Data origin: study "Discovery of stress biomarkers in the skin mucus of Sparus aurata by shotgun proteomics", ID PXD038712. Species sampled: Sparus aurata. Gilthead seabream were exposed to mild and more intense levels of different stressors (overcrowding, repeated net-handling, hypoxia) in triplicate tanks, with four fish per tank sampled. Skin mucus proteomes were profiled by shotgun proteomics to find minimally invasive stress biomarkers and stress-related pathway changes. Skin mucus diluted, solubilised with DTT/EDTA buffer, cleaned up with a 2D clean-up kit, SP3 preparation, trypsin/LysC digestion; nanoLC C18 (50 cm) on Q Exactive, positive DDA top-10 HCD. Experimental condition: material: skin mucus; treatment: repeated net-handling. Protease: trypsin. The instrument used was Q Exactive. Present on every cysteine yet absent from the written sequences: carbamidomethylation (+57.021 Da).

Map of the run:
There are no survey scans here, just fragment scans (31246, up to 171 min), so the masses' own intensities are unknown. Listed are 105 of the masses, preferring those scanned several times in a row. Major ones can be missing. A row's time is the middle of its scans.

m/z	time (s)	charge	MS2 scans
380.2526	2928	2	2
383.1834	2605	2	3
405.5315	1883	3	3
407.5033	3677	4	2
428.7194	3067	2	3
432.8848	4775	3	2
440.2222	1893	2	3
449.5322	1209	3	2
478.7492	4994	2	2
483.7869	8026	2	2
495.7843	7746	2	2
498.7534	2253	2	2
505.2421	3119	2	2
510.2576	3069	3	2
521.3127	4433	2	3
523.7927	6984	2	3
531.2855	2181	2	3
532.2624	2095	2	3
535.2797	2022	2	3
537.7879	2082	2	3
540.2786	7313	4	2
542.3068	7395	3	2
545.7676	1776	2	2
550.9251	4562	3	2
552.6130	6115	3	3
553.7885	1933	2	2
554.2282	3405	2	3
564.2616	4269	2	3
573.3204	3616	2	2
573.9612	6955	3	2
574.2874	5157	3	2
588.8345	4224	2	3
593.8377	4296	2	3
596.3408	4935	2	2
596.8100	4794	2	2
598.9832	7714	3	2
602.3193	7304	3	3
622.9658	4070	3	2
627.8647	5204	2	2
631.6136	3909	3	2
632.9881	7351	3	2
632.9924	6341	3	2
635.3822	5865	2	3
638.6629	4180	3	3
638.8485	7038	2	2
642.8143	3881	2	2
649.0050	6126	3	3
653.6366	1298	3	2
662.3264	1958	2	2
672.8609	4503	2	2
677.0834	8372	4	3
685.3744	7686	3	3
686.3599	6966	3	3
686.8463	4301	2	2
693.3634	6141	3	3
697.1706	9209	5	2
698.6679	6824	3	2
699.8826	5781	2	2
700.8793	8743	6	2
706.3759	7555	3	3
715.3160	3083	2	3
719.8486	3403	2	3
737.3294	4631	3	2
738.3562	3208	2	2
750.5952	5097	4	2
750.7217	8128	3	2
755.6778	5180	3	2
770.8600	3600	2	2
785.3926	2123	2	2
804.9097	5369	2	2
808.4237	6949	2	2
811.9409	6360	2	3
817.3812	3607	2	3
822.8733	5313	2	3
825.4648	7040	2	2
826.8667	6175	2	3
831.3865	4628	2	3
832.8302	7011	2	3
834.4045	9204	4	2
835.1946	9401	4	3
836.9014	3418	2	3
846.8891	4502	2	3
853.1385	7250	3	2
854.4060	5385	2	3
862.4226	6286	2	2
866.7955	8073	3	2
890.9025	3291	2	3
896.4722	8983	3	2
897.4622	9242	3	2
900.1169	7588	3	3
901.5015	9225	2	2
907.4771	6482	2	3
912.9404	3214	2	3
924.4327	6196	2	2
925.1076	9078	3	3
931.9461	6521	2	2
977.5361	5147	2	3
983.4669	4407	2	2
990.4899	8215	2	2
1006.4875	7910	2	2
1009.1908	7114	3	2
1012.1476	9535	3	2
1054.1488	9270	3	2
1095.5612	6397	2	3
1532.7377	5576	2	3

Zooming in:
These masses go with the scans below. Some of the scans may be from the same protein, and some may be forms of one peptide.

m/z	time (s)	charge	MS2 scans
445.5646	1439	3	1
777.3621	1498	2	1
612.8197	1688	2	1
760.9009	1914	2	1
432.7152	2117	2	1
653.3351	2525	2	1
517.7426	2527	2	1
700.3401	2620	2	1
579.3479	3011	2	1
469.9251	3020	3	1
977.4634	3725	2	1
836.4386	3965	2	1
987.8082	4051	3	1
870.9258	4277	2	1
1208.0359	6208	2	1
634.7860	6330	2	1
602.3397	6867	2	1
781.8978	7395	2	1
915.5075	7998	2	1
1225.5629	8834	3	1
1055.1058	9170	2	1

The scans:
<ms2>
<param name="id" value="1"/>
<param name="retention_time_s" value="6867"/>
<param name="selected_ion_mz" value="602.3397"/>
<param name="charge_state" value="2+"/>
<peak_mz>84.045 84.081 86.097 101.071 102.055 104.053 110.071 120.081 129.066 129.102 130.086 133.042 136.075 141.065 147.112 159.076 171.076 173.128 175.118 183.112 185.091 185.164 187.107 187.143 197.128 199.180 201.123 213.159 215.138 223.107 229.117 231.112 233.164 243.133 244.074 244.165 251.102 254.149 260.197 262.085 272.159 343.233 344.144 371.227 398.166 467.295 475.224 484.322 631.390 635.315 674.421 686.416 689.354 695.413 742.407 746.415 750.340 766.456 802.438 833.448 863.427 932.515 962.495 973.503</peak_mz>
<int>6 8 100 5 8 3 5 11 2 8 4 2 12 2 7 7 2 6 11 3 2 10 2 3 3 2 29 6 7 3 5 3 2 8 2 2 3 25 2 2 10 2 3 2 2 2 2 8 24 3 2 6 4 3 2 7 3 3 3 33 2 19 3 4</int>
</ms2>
Likeliest peptide: ASIVSDFPVLR (prob. 0.99)
Source protein: Uncharacterized LOC115576412 (LOC115576412, A0A671WK44)
Peak labels:
| m/z | ion |
|---|---|
| 86.097 | Imm-L/I |
| 833.448 | y7 |
| 201.123 | internal SI |
| 254.149 | b3-H2O |
| 631.390 | y5 |
| 932.515 | y8 |
| 175.118 | y1 |
| 120.081 | Imm-F |
| 185.164 | internal IV-CO |
| 272.159 | b3 |
| 484.322 | y4 |
| 746.415 | y6 |
| 159.076 | b2 |
| 173.128 | internal SI-CO |
| 213.159 | internal IV |
| 197.128 | internal PV |
| 183.112 | internal SI-H2O |
| 187.107 | internal VS |
| 141.065 | b2-H2O |
| 244.165 | a3 |
| 467.295 | y4-NH3 |
| 371.227 | b4 |
| 343.233 | a4 |

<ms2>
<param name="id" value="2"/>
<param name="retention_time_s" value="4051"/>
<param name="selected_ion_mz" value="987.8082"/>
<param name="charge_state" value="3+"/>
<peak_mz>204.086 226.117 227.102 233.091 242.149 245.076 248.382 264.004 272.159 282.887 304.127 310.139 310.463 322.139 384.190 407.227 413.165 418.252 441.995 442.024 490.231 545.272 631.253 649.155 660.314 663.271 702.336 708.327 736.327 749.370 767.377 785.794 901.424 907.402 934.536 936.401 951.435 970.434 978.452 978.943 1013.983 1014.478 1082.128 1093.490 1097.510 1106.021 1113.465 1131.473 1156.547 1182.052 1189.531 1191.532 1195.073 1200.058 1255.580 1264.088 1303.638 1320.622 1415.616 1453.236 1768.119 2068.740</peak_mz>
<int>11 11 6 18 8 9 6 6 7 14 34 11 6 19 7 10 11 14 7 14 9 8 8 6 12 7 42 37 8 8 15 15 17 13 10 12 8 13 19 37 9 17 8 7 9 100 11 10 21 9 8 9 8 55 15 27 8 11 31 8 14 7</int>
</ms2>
Likeliest peptide: YSALQSTPSPQPSTTPPQNPDSFDSRR (prob. 0.90)
Source protein: Eukaryotic translation initiation factor 4 gamma 3 (EIF4G3, A0A671YG19)
Peak labels:
| m/z | ion |
|---|---|
| 1106.021 | y20++ |
| 1200.058 | y22++ |
| 708.327 | y12++ |
| 304.127 | b3-H2O |
| 1264.088 | y23++ |
| 1156.547 | y21++ |
| 322.139 | b3 |
| 233.091 | b2-H2O |
| 901.424 | y16++ |
| 1014.478 | b10-H2O |
| 767.377 | y6 |
| 1255.580 | y23-NH3++ |
| 418.252 | y3 |
| 1320.622 | y24++ |
| 226.117 | internal PQ |
| 1013.983 | y18++ |
| 1097.510 | y20-NH3++ |
| 490.231 | y8++ |
| 749.370 | y6-H2O |
| 545.272 | b5-H2O |
| 242.149 | internal LQ |
| 384.190 | y6++ |
| 272.159 | internal SAL |
| 1093.490 | y9 |

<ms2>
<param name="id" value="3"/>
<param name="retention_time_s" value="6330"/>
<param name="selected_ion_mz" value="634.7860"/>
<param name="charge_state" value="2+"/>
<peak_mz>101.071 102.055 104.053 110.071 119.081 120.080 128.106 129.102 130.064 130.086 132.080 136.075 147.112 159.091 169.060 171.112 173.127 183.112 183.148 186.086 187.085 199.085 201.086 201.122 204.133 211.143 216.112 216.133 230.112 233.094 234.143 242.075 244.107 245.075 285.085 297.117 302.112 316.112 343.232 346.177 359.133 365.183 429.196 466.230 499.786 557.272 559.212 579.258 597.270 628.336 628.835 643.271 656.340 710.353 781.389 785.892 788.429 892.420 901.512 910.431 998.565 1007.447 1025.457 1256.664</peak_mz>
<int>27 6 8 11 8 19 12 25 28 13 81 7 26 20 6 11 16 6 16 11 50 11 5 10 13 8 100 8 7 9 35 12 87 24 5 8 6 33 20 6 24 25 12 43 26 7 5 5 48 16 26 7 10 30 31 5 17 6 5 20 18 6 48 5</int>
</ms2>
Likeliest peptide: GWDEAIMTMSK (prob. 0.99)
Source protein: peptidylprolyl isomerase (FKBP3, A0A671YNT9)
Peak labels:
| m/z | ion |
|---|---|
| 216.112 | a2 |
| 244.107 | b2 |
| 597.270 | y5 |
| 1025.457 | y9 |
| 466.230 | y4 |
| 234.143 | y2 |
| 316.112 | internal DEA |
| 781.389 | y7 |
| 710.353 | y6 |
| 147.112 | y1 |
| 129.102 | y1-H2O |
| 365.183 | y3 |
| 359.133 | b3 |
| 245.075 | internal DE |
| 159.091 | Imm-W |
| 910.431 | y8 |
| 130.086 | y1-NH3 |
| 429.196 | internal DEAI |
| 233.094 | internal MT |
| 104.053 | Imm-M |
| 216.133 | y2-H2O |
| 302.112 | internal WD |
| 102.055 | Imm-E |
| 346.177 | internal IMT |
| 1007.447 | y9-H2O |
| 892.420 | y8-H2O |
| 559.212 | b5 |
| 579.258 | y5-H2O |
| 201.086 | internal EA |
Further peaks fit a co-eluting peptide: LGVPLSCVVPVK (2+), giving b2 171.112, y3 343.232, y7 788.429, y8 901.512, y9 998.565

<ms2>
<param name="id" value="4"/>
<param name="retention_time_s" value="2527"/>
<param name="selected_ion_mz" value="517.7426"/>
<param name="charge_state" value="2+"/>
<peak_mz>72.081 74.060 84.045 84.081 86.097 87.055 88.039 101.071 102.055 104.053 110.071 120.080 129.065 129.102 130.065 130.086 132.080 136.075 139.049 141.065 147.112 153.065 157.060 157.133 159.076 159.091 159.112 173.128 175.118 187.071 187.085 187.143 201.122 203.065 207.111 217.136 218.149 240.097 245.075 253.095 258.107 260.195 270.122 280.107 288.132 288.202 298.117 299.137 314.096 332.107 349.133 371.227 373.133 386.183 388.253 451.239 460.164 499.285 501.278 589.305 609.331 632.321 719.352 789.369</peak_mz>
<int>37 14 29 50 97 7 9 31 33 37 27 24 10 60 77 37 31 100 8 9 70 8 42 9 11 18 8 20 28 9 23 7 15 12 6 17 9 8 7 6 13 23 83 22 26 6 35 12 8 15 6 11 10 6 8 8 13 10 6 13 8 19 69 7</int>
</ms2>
Likeliest peptide: EWSDEQLK (prob. 0.99)
Source protein: peptidylprolyl isomerase (FKBP3, A0A671YNT9)
Peak labels:
| m/z | ion |
|---|---|
| 86.097 | Imm-L/I |
| 147.112 | y1 |
| 719.352 | y6 |
| 129.102 | y1-H2O |
| 84.081 | Imm-K-NH3 |
| 130.086 | y1-NH3 |
| 298.117 | b2-H2O |
| 102.055 | a1 |
| 101.071 | Imm-Q |
| 84.045 | Imm-E-H2O |
| 288.132 | a2 |
| 260.195 | y2 |
| 632.321 | y5 |
| 159.091 | Imm-W |
| 332.107 | internal SDE |
| 460.164 | internal SDEQ |
| 371.227 | y3-NH3 |
| 373.133 | internal DEQ |
| 499.285 | y4-H2O |
| 88.039 | Imm-D |
| 388.253 | y3 |
| 314.096 | internal SDE-H2O |

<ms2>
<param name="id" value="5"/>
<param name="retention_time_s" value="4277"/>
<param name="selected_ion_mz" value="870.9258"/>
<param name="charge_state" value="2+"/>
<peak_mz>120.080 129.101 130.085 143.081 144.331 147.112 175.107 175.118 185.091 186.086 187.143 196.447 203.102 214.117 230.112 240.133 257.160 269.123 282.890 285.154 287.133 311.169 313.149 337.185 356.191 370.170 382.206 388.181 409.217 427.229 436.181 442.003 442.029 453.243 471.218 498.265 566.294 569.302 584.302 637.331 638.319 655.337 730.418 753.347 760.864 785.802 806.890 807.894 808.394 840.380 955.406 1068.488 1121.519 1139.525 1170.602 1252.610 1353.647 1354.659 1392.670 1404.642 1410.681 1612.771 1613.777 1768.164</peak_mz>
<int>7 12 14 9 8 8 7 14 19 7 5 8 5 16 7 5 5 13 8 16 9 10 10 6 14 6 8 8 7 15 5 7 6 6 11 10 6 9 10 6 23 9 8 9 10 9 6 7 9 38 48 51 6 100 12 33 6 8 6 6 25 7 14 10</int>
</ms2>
Likeliest peptide: TTQGTIALDSDTQSFR (prob. 0.99)
Source protein: Uncharacterized LOC115576412 (LOC115576412, A0A671WK44)
Peak labels:
| m/z | ion |
|---|---|
| 1139.525 | y10 |
| 1068.488 | y9 |
| 955.406 | y8 |
| 840.380 | y7 |
| 1252.610 | y11 |
| 1410.681 | y13 |
| 638.319 | y5 |
| 185.091 | b2-H2O |
| 175.118 | y1 |
| 269.123 | internal TQG-H2O |
| 471.218 | b5-H2O |
| 760.864 | y14-H2O++ |
| 313.149 | b3-H2O |
| 584.302 | b6-H2O |
| 287.133 | internal TQG |
| 753.347 | y6 |
| 655.337 | b7-H2O |
| 388.181 | b4 |
| 1354.659 | y12 13C |
| 175.107 | a2 |
| 230.112 | internal TQ |
| 120.080 | Imm-F |
| 186.086 | internal QG |
| 409.217 | y3 |
| 1353.647 | y12 |
| 370.170 | b4-H2O |
| 1392.670 | y13-H2O |
| 1121.519 | y10-H2O |
| 203.102 | b2 |

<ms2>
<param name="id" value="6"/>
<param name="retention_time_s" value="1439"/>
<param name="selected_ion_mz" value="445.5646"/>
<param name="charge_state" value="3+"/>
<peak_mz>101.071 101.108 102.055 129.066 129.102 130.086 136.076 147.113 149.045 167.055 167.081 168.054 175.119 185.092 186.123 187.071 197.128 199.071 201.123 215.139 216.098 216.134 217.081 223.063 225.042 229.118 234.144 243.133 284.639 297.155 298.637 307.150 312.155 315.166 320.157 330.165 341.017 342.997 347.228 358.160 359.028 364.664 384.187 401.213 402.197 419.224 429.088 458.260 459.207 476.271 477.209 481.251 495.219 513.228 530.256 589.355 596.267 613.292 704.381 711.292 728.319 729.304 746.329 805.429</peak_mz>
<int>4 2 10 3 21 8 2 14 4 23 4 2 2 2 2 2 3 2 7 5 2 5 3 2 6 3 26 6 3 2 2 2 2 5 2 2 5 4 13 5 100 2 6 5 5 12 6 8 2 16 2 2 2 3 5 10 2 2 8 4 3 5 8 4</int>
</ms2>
Likeliest peptide: KGESQTDIEISK (prob. 0.99)
Source protein: T-complex protein 1 subunit gamma (CCT3, A0A671URF2)
Peak labels:
| m/z | ion |
|---|---|
| 234.144 | y2 |
| 129.102 | y1-H2O |
| 476.271 | y4 |
| 147.113 | y1 |
| 347.228 | y3 |
| 589.355 | y5 |
| 102.055 | Imm-E |
| 130.086 | y1-NH3 |
| 458.260 | y4-H2O |
| 704.381 | y6 |
| 746.329 | b7 |
| 384.187 | b4-H2O |
| 216.134 | y2-H2O |
| 530.256 | b5 |
| 315.166 | b3 |
| 729.304 | b7-NH3 |
| 358.160 | internal DIE |
| 402.197 | b4 |
| 101.071 | Imm-Q |
| 805.429 | y7 |
| 728.319 | b7-H2O |
| 513.228 | b5-NH3 |
| 307.150 | b6-H2O++ |
| 459.207 | internal TDIE |
| 101.108 | a1 |
| 613.292 | b6-H2O |
| 330.165 | internal TDI |
| 312.155 | internal TDI-H2O |
| 297.155 | b3-H2O |
| 186.123 | b2 |
| 364.664 | b7-H2O++ |

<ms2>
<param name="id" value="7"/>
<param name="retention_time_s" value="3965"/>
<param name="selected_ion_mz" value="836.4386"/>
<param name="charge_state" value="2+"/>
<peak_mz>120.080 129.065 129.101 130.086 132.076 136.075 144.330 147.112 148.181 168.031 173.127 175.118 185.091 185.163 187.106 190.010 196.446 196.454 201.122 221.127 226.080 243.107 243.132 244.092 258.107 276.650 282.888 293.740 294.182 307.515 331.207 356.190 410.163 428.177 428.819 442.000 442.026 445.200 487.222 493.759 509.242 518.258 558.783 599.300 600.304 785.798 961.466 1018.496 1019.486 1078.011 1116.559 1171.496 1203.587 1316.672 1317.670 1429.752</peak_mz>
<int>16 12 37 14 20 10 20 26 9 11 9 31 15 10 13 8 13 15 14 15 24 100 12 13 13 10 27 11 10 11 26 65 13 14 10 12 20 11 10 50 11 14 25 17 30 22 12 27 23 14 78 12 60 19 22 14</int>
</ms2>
Likeliest peptide: NQIISPPSSLTSSGQR (prob. 0.90)
Source protein: Uncharacterized LOC115576412 (LOC115576412, A0A671WK44)
Peak labels:
| m/z | ion |
|---|---|
| 243.107 | b2 |
| 1116.559 | y11 |
| 356.190 | b3 |
| 1203.587 | y12 |
| 175.118 | y1 |
| 558.783 | y11++ |
| 226.080 | b2-NH3 |
| 1317.670 | y13 13C |
| 1316.672 | y13 |
| 1429.752 | y14 |

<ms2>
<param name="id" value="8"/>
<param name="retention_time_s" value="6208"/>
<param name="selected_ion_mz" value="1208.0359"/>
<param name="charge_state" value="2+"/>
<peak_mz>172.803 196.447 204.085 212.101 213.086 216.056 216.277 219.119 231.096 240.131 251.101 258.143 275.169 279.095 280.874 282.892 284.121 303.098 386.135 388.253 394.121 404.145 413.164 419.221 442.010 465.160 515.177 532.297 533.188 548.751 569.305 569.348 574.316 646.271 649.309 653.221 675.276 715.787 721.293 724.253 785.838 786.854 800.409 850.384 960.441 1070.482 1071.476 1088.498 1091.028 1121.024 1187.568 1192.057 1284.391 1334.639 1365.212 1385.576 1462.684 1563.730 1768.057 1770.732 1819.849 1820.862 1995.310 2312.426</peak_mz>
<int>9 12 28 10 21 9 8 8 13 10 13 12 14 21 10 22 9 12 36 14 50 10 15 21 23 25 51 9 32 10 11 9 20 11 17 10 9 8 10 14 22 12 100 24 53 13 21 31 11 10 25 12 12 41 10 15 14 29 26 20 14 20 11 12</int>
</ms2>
Likeliest peptide: DYDAMGAQTQFVQCPEGELQK (prob. 0.99)
Source protein: RuvB-like helicase (RUVBL2, A0A671U7G8)
Peak labels:
| m/z | ion |
|---|---|
| 800.409 | y7 |
| 960.441 | y8 |
| 394.121 | b3 |
| 1334.639 | y11 |
| 1088.498 | y9 |
| 1563.730 | y13 |
| 1187.568 | y10 |
| 465.160 | b4 |
| 279.095 | b2 |
| 1071.476 | y9-NH3 |
| 574.316 | y5 |
| 1820.862 | y16 13C |
| 413.164 | internal PEGE |
| 275.169 | y2 |
| 1819.849 | y16 |
| 1462.684 | y12 |
| 388.253 | y3 |
| 724.253 | b7 |
| 1070.482 | y9-H2O |
| 251.101 | a2 |
| 258.143 | y2-NH3 |
| 653.221 | b6 |
| 284.121 | internal PEG |

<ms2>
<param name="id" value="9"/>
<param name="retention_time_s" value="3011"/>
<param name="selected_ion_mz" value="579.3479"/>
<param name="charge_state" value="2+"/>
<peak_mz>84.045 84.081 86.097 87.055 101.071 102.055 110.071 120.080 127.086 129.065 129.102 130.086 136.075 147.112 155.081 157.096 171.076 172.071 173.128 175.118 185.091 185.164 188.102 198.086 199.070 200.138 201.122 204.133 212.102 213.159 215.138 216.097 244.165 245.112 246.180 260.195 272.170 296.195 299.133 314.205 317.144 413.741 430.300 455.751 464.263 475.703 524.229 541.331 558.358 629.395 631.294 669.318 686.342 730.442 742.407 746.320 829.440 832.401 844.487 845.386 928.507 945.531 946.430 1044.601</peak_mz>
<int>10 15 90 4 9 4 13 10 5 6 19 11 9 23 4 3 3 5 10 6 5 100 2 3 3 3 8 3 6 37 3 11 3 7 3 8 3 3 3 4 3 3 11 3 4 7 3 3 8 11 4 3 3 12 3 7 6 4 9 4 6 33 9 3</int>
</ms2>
Likeliest peptide: LVTNTAQGIIK (prob. 0.99)
Source protein: Uncharacterized LOC115576412 (LOC115576412, A0A671WK44)
Peak labels:
| m/z | ion |
|---|---|
| 185.164 | a2 |
| 86.097 | Imm-L/I |
| 213.159 | b2 |
| 945.531 | y9 |
| 147.112 | y1 |
| 129.102 | y1-H2O |
| 84.081 | Imm-K-NH3 |
| 730.442 | y7 |
| 130.086 | y1-NH3 |
| 216.097 | internal TN |
| 430.300 | y4 |
| 629.395 | y6 |
| 84.045 | Imm-Q-NH3 |
| 173.128 | internal VT-CO |
| 101.071 | Imm-Q |
| 844.487 | y8 |
| 260.195 | y2 |
| 201.122 | internal VT |
| 558.358 | y5 |
| 928.507 | y9-NH3 |
| 314.205 | b3 |
| 464.263 | y9-H2O++ |
| 87.055 | Imm-N |
| 299.133 | internal TNT-H2O |
| 317.144 | internal TNT |
| 541.331 | y5-NH3 |
| 1044.601 | y10 |
| 198.086 | internal TN-H2O |
| 296.195 | b3-H2O |
| 413.741 | y8-H2O++ |
| 188.102 | internal TN-CO |
Further peaks fit a co-eluting peptide: VLTVDNMNPR (2+), giving y1 175.118, y2 272.170, y5 631.294, y6 746.320, y7 845.386, y8 946.430

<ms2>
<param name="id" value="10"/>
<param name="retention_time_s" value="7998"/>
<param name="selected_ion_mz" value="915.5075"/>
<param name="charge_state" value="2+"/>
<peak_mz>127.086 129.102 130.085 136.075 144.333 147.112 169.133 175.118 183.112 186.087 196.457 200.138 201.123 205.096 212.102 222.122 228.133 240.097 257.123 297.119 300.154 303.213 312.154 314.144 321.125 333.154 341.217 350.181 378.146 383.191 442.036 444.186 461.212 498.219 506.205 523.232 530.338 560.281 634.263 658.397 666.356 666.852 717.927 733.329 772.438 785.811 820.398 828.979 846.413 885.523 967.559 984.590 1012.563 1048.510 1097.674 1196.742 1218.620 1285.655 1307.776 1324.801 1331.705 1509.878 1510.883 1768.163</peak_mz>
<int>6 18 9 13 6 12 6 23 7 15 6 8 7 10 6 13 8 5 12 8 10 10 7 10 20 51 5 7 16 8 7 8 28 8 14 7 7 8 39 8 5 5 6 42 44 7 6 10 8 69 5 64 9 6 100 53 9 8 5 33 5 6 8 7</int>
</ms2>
Likeliest peptide: (ac)-MFGQQVLVLNQNIKR (prob. 0.99)
Source protein: T-complex protein 1 subunit gamma (CCT3, A0A671URF2)
Peak labels:
| m/z | ion |
|---|---|
| 1097.674 | y9 |
| 885.523 | y7 |
| 984.590 | y8 |
| 1196.742 | y10 |
| 333.154 | internal FGQ |
| 772.438 | y6 |
| 733.329 | b6 |
| 634.263 | b5 |
| 1324.801 | y11 |
| 461.212 | internal FGQQ |
| 175.118 | y1 |
| 321.125 | b2 |
| 378.146 | b3 |
| 186.087 | internal GQ |
| 506.205 | b4 |
| 257.123 | internal QQ |
| 828.979 | y14++ |
| 303.213 | y2 |
| 205.096 | internal FG |
| 314.144 | internal GQQ |
| 1510.883 | y13 13C |
| 846.413 | b7 |
| 228.133 | internal QV |
| 658.397 | y5 |
| 200.138 | internal QV-CO |
| 530.338 | y4 |
| 1509.878 | y13 |
| 341.217 | internal QVL |
| 967.559 | y8-NH3 |
| 1307.776 | y11-NH3 |

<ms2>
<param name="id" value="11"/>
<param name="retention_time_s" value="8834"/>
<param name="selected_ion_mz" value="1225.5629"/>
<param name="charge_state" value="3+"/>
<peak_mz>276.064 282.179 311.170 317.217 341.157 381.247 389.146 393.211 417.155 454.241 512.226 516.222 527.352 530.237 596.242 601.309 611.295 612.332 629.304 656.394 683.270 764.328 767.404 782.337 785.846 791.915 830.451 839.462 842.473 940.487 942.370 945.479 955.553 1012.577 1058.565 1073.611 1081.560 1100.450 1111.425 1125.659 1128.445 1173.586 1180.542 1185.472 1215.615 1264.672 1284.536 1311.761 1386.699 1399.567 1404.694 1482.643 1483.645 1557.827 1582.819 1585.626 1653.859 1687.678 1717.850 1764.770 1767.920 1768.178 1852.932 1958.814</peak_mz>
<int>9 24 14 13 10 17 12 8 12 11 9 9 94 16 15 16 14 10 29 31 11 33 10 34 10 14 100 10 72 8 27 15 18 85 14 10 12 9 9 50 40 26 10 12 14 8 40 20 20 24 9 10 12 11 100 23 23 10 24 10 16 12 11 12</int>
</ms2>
Likeliest peptide: HTQDNSVCWGVDGETGTLCDMSVLGIWEPLAVK (prob. 0.99)
Source protein: T-complex protein 1 subunit gamma (CCT3, A0A671URF2)
Peak labels:
| m/z | ion |
|---|---|
| 527.352 | y5 |
| 1012.577 | y9 |
| 842.473 | y7 |
| 1125.659 | y10 |
| 1128.445 | b9 |
| 1284.536 | b11 |
| 782.337 | b7 |
| 764.328 | b7-H2O |
| 656.394 | y6 |
| 942.370 | b8 |
| 1399.567 | b12 |
| 1717.850 | y15 |
| 282.179 | internal PLA |
| 1585.626 | b14 |
| 1311.761 | y12 |
| 955.553 | y8 |
| 381.247 | internal PLAV |
| 596.242 | b5 |
| 317.217 | y3 |
| 389.146 | internal LCD |
| 1185.472 | b10 |
| 1557.827 | y14 |
| 683.270 | b6 |
| 1100.450 | a9 |
| 1111.425 | b9-NH3 |
| 276.064 | internal CD |

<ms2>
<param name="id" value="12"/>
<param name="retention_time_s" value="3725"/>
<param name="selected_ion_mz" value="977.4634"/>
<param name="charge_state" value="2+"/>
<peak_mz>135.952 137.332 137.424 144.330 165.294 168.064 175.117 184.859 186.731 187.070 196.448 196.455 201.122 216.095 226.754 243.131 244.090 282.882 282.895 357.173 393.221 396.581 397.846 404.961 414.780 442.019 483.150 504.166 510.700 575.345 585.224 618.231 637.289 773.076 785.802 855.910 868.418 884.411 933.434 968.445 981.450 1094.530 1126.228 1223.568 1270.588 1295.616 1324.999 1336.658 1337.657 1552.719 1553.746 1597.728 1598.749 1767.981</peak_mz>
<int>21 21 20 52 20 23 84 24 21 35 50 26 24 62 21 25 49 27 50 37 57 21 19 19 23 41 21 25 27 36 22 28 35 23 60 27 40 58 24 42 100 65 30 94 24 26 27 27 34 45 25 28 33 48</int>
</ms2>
Likeliest peptide: GESQTDIEISKEEDFAR (prob. 0.90)
Source protein: T-complex protein 1 subunit gamma (CCT3, A0A671URF2)
Peak labels:
| m/z | ion |
|---|---|
| 981.450 | y8 |
| 1223.568 | y10 |
| 175.117 | y1 |
| 1094.530 | y9 |
| 884.411 | y15++ |
| 393.221 | y3 |
| 1552.719 | y13 |
| 968.445 | precursor-H2O++ |
| 187.070 | b2 |
| 637.289 | y5 |
| 1337.657 | y11 13C |
| 618.231 | b6 |
| 1336.658 | y11 |

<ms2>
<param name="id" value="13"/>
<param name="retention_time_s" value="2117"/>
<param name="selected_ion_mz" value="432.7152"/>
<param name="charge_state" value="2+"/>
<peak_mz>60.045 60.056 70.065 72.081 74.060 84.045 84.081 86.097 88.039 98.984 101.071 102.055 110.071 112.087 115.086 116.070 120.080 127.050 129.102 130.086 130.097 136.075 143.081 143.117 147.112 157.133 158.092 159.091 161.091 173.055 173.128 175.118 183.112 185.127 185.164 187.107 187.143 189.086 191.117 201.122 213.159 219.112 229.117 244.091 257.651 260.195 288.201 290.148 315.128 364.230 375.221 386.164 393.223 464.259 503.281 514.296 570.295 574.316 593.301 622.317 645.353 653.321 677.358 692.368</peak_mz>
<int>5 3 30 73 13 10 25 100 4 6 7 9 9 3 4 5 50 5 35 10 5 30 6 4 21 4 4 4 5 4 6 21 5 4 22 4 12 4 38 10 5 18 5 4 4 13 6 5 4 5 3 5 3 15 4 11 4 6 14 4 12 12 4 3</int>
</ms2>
Likeliest peptide: GDVEAFAR (prob. 0.99)
Source protein: ADRM1 26S proteasome ubiquitin receptor (ADRM1, A0A671Z1G5)
Peak labels:
| m/z | ion |
|---|---|
| 72.081 | Imm-V |
| 120.080 | Imm-F |
| 175.118 | y1 |
| 464.259 | y4 |
| 593.301 | y5 |
| 84.045 | Imm-E-H2O |
| 102.055 | Imm-E |
| 290.148 | internal AFA |
| 173.055 | b2 |
| 158.092 | y1-NH3 |
| 88.039 | Imm-D |
| 393.223 | y3 |
| 112.087 | Imm-R-NH3 |
| 692.368 | y6 |

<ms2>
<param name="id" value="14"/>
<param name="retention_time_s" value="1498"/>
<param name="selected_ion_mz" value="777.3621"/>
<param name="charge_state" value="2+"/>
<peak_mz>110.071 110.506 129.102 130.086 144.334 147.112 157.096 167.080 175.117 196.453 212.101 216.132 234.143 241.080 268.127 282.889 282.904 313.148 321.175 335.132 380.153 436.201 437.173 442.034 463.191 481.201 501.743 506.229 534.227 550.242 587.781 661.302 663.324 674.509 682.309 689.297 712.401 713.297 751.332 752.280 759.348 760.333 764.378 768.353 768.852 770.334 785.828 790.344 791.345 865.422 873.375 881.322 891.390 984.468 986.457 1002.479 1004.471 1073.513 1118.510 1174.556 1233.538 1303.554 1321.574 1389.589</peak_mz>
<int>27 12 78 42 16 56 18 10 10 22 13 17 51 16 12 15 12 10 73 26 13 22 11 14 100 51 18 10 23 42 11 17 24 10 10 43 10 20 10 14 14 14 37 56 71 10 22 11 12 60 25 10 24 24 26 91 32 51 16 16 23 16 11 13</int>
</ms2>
Likeliest peptide: (pyro)-QGPNTAHTTINDSSK (prob. 0.99)
Source protein: Uncharacterized LOC115576412 (LOC115576412, A0A671WK44)
Peak labels:
| m/z | ion |
|---|---|
| 463.191 | b5-H2O |
| 1002.479 | y9 |
| 129.102 | y1-H2O |
| 321.175 | y3 |
| 768.852 | precursor-NH3++ |
| 865.422 | y8 |
| 147.112 | y1 |
| 768.353 | precursor-H2O++ |
| 234.143 | y2 |
| 1073.513 | y10 |
| 481.201 | b5 |
| 689.297 | b7 |
| 130.086 | y1-NH3 |
| 550.242 | y5 |
| 764.378 | y7 |
| 1004.471 | b10 |
| 110.071 | Imm-H |
| 986.457 | b10-H2O |
| 873.375 | b9-H2O |
| 891.390 | b9 |
| 984.468 | y9-H2O |
| 663.324 | y6 |
| 1233.538 | b12 |
| 534.227 | b6-H2O |
| 436.201 | y4 |
| 501.743 | y9++ |
| 216.132 | y2-H2O |
| 661.302 | a7 |
| 1303.554 | b13-NH3 |
| 1174.556 | y11 |
| 1118.510 | b11 |
| 380.153 | b4 |
| 1389.589 | b14-H2O |
| 212.101 | internal PN |
| 587.781 | y11++ |
| 790.344 | b8 |
| 313.148 | internal PNT |

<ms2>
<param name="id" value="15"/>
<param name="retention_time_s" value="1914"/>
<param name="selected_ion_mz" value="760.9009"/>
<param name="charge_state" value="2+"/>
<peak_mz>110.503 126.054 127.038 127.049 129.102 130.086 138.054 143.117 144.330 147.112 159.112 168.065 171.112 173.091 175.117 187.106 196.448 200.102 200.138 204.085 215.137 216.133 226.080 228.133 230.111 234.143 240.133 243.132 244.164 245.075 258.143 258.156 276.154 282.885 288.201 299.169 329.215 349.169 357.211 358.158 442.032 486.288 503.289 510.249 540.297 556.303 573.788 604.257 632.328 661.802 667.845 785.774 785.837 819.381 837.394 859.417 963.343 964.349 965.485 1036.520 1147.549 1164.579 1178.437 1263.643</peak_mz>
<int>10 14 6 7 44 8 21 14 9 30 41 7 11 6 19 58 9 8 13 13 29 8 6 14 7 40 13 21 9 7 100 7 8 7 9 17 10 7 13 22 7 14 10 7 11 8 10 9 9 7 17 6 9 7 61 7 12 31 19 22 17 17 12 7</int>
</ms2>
Likeliest peptide: SVAVQAKPETFESK (prob. 0.99)
Source protein: Uncharacterized LOC115576412 (LOC115576412, A0A671WK44)
Peak labels:
| m/z | ion |
|---|---|
| 258.143 | b3 |
| 837.394 | y7 |
| 187.106 | b2 |
| 129.102 | y1-H2O |
| 159.112 | a2 |
| 234.143 | y2 |
| 147.112 | y1 |
| 1036.520 | y9 |
| 965.485 | y8 |
| 1147.549 | y10-NH3 |
| 667.845 | y12++ |
| 1164.579 | y10 |
| 299.169 | internal AVQ |
| 143.117 | internal VA-CO |
| 228.133 | internal VQ |
| 240.133 | b3-H2O |
| 357.211 | b4 |
| 200.138 | internal AK |
| 171.112 | internal VA |
| 329.215 | a4 |
| 573.788 | y10-H2O++ |
| 604.257 | internal PETFE |
| 632.328 | y11++ |
| 130.086 | y1-NH3 |
| 216.133 | y2-H2O |
| 200.102 | internal QA |
| 556.303 | b6 |
| 1263.643 | y11 |
| 510.249 | y4 |
| 819.381 | y7-H2O |

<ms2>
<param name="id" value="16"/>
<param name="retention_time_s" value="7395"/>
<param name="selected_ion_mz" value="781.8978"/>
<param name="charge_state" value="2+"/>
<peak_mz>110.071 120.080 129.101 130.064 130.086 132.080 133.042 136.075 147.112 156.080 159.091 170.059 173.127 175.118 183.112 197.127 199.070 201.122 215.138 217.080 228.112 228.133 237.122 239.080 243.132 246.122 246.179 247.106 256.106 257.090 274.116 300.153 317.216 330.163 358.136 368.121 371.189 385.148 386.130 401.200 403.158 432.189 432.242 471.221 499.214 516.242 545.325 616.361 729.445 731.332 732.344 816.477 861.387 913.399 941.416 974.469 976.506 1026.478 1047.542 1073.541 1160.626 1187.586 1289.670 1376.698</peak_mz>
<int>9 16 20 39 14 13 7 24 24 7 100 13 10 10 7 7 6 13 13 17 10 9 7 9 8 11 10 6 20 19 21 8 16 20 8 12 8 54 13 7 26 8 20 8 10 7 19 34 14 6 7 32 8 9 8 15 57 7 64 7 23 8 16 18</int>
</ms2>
Likeliest peptide: WSELACSIALDAVK (prob. 0.99)
Source protein: T-complex protein 1 subunit gamma (CCT3, A0A671URF2)
Peak labels:
| m/z | ion |
|---|---|
| 159.091 | Imm-W |
| 1047.542 | y10 |
| 976.506 | y9 |
| 385.148 | b3-H2O |
| 616.361 | y6 |
| 816.477 | y8 |
| 403.158 | b3 |
| 147.112 | y1 |
| 1160.626 | y11 |
| 274.116 | b2 |
| 129.101 | y1-H2O |
| 432.242 | y4 |
| 256.106 | b2-H2O |
| 330.163 | internal SEL |
| 545.325 | y5 |
| 1376.698 | y13 |
| 217.080 | internal SE |
| 317.216 | y3 |
| 1289.670 | y12 |
| 130.086 | y1-NH3 |
| 729.445 | y7 |
| 215.138 | internal EL-CO |
| 201.122 | internal SI |
| 246.122 | a2 |
| 173.127 | internal SI-CO |
| 246.179 | y2 |
| 300.153 | internal ALD |
| 432.189 | internal LACS |
| 243.132 | internal EL |
| 371.189 | internal ALDA |
| 401.200 | internal SELA |
| 183.112 | internal SI-H2O |
| 133.042 | Imm-C(cam) |
| 516.242 | b4 |
| 199.070 | internal SE-H2O |
Further peaks fit a co-eluting peptide: YTLNVLEDLGDGQK (2+), giving y7 732.344, y8 861.387, y9 974.469, y10 1073.541, y11 1187.586

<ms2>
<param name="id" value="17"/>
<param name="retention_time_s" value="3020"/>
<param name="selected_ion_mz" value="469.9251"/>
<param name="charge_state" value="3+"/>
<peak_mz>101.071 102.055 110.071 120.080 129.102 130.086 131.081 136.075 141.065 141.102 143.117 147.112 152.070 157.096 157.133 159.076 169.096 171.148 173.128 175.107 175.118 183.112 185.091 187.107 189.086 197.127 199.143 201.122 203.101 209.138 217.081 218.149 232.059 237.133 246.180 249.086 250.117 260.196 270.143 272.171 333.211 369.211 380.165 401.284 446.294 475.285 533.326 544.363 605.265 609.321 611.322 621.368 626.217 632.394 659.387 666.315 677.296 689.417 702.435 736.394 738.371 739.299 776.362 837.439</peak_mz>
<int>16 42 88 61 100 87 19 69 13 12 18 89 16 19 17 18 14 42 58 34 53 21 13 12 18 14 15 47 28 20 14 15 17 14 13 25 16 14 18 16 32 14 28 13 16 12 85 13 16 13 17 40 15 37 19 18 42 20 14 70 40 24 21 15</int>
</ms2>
Likeliest peptide: NQHPAEVVSLSVK (prob. 0.99)
Source protein: Uncharacterized LOC115576412 (LOC115576412, A0A671WK44)
Peak labels:
| m/z | ion |
|---|---|
| 129.102 | y1-H2O |
| 147.112 | y1 |
| 110.071 | Imm-H |
| 130.086 | y1-NH3 |
| 533.326 | y5 |
| 677.296 | b6 |
| 102.055 | Imm-E |
| 632.394 | y6 |
| 333.211 | y3 |
| 380.165 | b3 |
| 776.362 | b7 |
| 101.071 | Imm-Q |
| 446.294 | y4 |
| 246.180 | y2 |

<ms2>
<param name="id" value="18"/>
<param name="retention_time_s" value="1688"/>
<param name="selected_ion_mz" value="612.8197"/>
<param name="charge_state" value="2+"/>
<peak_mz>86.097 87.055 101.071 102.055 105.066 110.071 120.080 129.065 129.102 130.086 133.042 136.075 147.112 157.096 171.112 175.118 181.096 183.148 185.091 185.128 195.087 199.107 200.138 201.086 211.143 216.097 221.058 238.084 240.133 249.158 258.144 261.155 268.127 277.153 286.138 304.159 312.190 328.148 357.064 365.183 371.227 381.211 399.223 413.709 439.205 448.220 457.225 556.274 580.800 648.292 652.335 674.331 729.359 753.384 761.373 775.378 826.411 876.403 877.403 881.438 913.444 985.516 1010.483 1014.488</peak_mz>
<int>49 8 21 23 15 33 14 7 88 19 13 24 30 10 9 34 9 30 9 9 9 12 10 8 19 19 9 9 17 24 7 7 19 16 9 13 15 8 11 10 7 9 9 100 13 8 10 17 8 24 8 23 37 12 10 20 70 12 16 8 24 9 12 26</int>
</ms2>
Likeliest peptide: LPTSPPGSQGAGR (prob. 0.99)
Source protein: Uncharacterized LOC115576412 (LOC115576412, A0A671WK44)
Peak labels:
| m/z | ion |
|---|---|
| 413.709 | y9++ |
| 826.411 | y9 |
| 86.097 | Imm-L/I |
| 729.359 | y8 |
| 175.118 | y1 |
| 183.148 | a2 |
| 1014.488 | y11 |
| 913.444 | y10 |
| 101.071 | Imm-Q |
| 268.127 | internal PTS-H2O |
| 211.143 | b2 |
| 556.274 | y12++ |
| 312.190 | b3 |
| 457.225 | y10++ |
| 365.183 | y8++ |
| 381.211 | b4-H2O |
| 399.223 | b4 |
| 286.138 | internal PTS |
| 448.220 | y10-H2O++ |
| 371.227 | a4 |

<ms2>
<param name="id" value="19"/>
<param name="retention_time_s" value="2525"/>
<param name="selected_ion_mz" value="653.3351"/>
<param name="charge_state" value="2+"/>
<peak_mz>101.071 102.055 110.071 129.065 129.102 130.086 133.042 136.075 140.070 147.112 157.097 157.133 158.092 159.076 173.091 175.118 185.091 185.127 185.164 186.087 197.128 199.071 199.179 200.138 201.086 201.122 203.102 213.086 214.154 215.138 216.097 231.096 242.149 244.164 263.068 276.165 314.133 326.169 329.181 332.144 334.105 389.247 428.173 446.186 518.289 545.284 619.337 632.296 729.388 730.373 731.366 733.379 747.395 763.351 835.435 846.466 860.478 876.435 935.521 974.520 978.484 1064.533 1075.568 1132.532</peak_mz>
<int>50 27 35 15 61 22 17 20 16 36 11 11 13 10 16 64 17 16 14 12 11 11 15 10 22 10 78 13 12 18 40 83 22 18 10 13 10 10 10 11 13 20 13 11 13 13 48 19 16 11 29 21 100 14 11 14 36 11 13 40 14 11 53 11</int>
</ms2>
Likeliest peptide: TETNIQTEITR (prob. 0.99)
Source protein: Uncharacterized LOC115576412 (LOC115576412, A0A671WK44)
Peak labels:
| m/z | ion |
|---|---|
| 747.395 | y6 |
| 231.096 | b2 |
| 203.102 | a2 |
| 175.118 | y1 |
| 1075.568 | y9 |
| 101.071 | Imm-Q |
| 619.337 | y5 |
| 974.520 | y8 |
| 216.097 | internal TN |
| 860.478 | y7 |
| 102.055 | Imm-E |
| 242.149 | internal IQ |
| 389.247 | y3 |
| 215.138 | internal IT |
| 729.388 | y6-H2O |
| 158.092 | y1-NH3 |
| 213.086 | b2-H2O |
| 518.289 | y4 |
| 276.165 | y2 |
| 428.173 | b4-H2O |
| 214.154 | internal IQ-CO |
| 730.373 | y6-NH3 |
| 446.186 | b4 |
| 332.144 | b3 |
| 197.128 | internal IT-H2O |
| 314.133 | b3-H2O |
| 329.181 | internal TNI |

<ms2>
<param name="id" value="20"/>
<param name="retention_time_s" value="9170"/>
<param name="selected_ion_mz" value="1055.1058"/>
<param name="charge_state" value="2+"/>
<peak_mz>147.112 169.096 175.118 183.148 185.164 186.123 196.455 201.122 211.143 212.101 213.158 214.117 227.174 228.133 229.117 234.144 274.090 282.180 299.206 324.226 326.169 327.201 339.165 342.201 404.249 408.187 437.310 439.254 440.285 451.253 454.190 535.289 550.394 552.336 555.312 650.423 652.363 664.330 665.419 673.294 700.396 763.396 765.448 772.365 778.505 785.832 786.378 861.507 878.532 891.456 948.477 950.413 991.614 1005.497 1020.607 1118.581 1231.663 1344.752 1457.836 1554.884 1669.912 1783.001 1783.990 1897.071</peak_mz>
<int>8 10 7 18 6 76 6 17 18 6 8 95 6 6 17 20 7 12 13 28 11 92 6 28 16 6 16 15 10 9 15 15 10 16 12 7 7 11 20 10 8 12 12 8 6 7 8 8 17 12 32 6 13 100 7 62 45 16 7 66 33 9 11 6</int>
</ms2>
Likeliest peptide: NVLLDPLLLLGGGAVEMAVSK (prob. 0.99)
Source protein: T-complex protein 1 subunit gamma (CCT3, A0A671URF2)
Peak labels:
| m/z | ion |
|---|---|
| 1005.497 | y11 |
| 214.117 | b2 |
| 327.201 | b3 |
| 186.123 | a2 |
| 1554.884 | y16 |
| 1118.581 | y12 |
| 1231.663 | y13 |
| 1669.912 | y17 |
| 948.477 | y10 |
| 342.201 | internal LLD |
| 324.226 | internal PLL |
| 234.144 | y2 |
| 183.148 | internal PL-CO |
| 211.143 | internal PL |
| 201.122 | internal LD-CO |
| 229.117 | internal LD |
| 878.532 | b8 |
| 1344.752 | y14 |
| 404.249 | y4 |
| 437.310 | internal PLLL |
| 439.254 | internal LLDP |
| 535.289 | y5 |
| 991.614 | b9 |
| 299.206 | a3 |
| 891.456 | y9 |
| 765.448 | b7 |
| 555.312 | b5 |
| 763.396 | y7 |
| 1783.990 | y18 13C |
| 664.330 | y6 |
| 326.169 | internal LDP |
| 440.285 | b4 |
| 550.394 | internal PLLLL |
| 1783.001 | y18 |
| 147.112 | y1 |
| 861.507 | b8-NH3 |
| 213.158 | internal VL |
| 652.363 | b6 |
| 1457.836 | y15 |
| 227.174 | internal LL |
| 185.164 | internal VL-CO |
| 228.133 | internal LGG |

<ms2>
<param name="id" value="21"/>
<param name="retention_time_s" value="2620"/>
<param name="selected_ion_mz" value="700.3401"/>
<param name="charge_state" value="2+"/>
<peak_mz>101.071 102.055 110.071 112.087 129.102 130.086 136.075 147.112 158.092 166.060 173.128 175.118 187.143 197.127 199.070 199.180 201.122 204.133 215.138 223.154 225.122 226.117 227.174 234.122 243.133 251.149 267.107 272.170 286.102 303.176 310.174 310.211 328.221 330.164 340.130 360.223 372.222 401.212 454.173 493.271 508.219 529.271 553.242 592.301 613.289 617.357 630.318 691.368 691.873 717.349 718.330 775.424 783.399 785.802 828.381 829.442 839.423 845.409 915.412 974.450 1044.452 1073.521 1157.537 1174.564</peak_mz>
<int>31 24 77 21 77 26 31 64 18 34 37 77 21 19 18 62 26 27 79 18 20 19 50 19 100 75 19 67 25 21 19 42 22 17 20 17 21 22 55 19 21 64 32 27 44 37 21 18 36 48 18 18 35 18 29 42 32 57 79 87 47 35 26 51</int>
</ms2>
Likeliest peptide: ELLESQSPDEPR (prob. 0.99)
Source protein: Eukaryotic translation initiation factor 4 gamma 3 (EIF4G3, A0A671YG19)
Peak labels:
| m/z | ion |
|---|---|
| 243.133 | b2 |
| 915.412 | y8 |
| 215.138 | a2 |
| 175.118 | y1 |
| 272.170 | y2 |
| 1044.452 | y9 |
| 613.289 | y5 |
| 101.071 | Imm-Q |
| 828.381 | y7 |
| 1157.537 | y10 |
| 102.055 | a1 |
| 401.212 | y3 |
| 328.221 | a3 |
| 112.087 | Imm-R-NH3 |
| 225.122 | b2-H2O |
| 158.092 | y1-NH3 |
| 330.164 | internal LES |

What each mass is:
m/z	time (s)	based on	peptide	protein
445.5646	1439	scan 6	KGESQTDIEISK	CCT3
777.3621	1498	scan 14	(pyro)-QGPNTAHTTINDSSK	Uncharacterized LOC115576412 (A0A671WK44)
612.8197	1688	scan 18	LPTSPPGSQGAGR	Uncharacterized LOC115576412 (A0A671WK44)
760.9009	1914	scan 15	SVAVQAKPETFESK	Uncharacterized LOC115576412 (A0A671WK44)
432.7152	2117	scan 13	GDVEAFAR	ADRM1
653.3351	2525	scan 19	TETNIQTEITR	Uncharacterized LOC115576412 (A0A671WK44)
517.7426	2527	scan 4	EWSDEQLK	FKBP3
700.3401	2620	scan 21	ELLESQSPDEPR	EIF4G3
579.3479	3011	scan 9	LVTNTAQGIIK	Uncharacterized LOC115576412 (A0A671WK44)
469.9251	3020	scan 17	NQHPAEVVSLSVK	Uncharacterized LOC115576412 (A0A671WK44)
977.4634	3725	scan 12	GESQTDIEISKEEDFAR	CCT3
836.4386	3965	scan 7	NQIISPPSSLTSSGQR	Uncharacterized LOC115576412 (A0A671WK44)
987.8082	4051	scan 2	YSALQSTPSPQPSTTPPQNPDSFDSRR	EIF4G3
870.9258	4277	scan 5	TTQGTIALDSDTQSFR	Uncharacterized LOC115576412 (A0A671WK44)
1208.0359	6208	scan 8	DYDAMGAQTQFVQCPEGELQK	RUVBL2
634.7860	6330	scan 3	GWDEAIMTMSK	FKBP3
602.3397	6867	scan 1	ASIVSDFPVLR	Uncharacterized LOC115576412 (A0A671WK44)
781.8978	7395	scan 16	WSELACSIALDAVK	CCT3
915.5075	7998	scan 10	(ac)-MFGQQVLVLNQNIKR	CCT3
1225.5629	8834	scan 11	HTQDNSVCWGVDGETGTLCDMSVLGIWEPLAVK	CCT3
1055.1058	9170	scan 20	NVLLDPLLLLGGGAVEMAVSK	CCT3

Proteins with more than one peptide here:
- Scans 1, 5, 7, 9, 14, 15, 17, 18 and 19: 9 peptides of Uncharacterized LOC115576412 (LOC115576412, A0A671WK44). These scans cover residues 519-529, 565-575, 623-635, 651-661, 795-809, 941-956, 1085-1098, 1812-1824 and 1914-1929 of its 2113 residues.
- Scans 2 and 21: 2 peptides of Eukaryotic translation initiation factor 4 gamma 3 (EIF4G3, A0A671YG19). These scans cover residues 1301-1327 and 1365-1376 of its 1789 residues.
- Scans 3 and 4: 2 peptides of peptidylprolyl isomerase (FKBP3, A0A671YNT9). These scans cover residues 10-17 and 172-182 of its 222 residues.
- Scans 6, 10, 11, 12, 16 and 20: 6 peptides of T-complex protein 1 subunit gamma (CCT3, A0A671URF2). These scans cover residues 1-15, 167-180, 248-265, 399-419 and 469-501 of its 540 residues.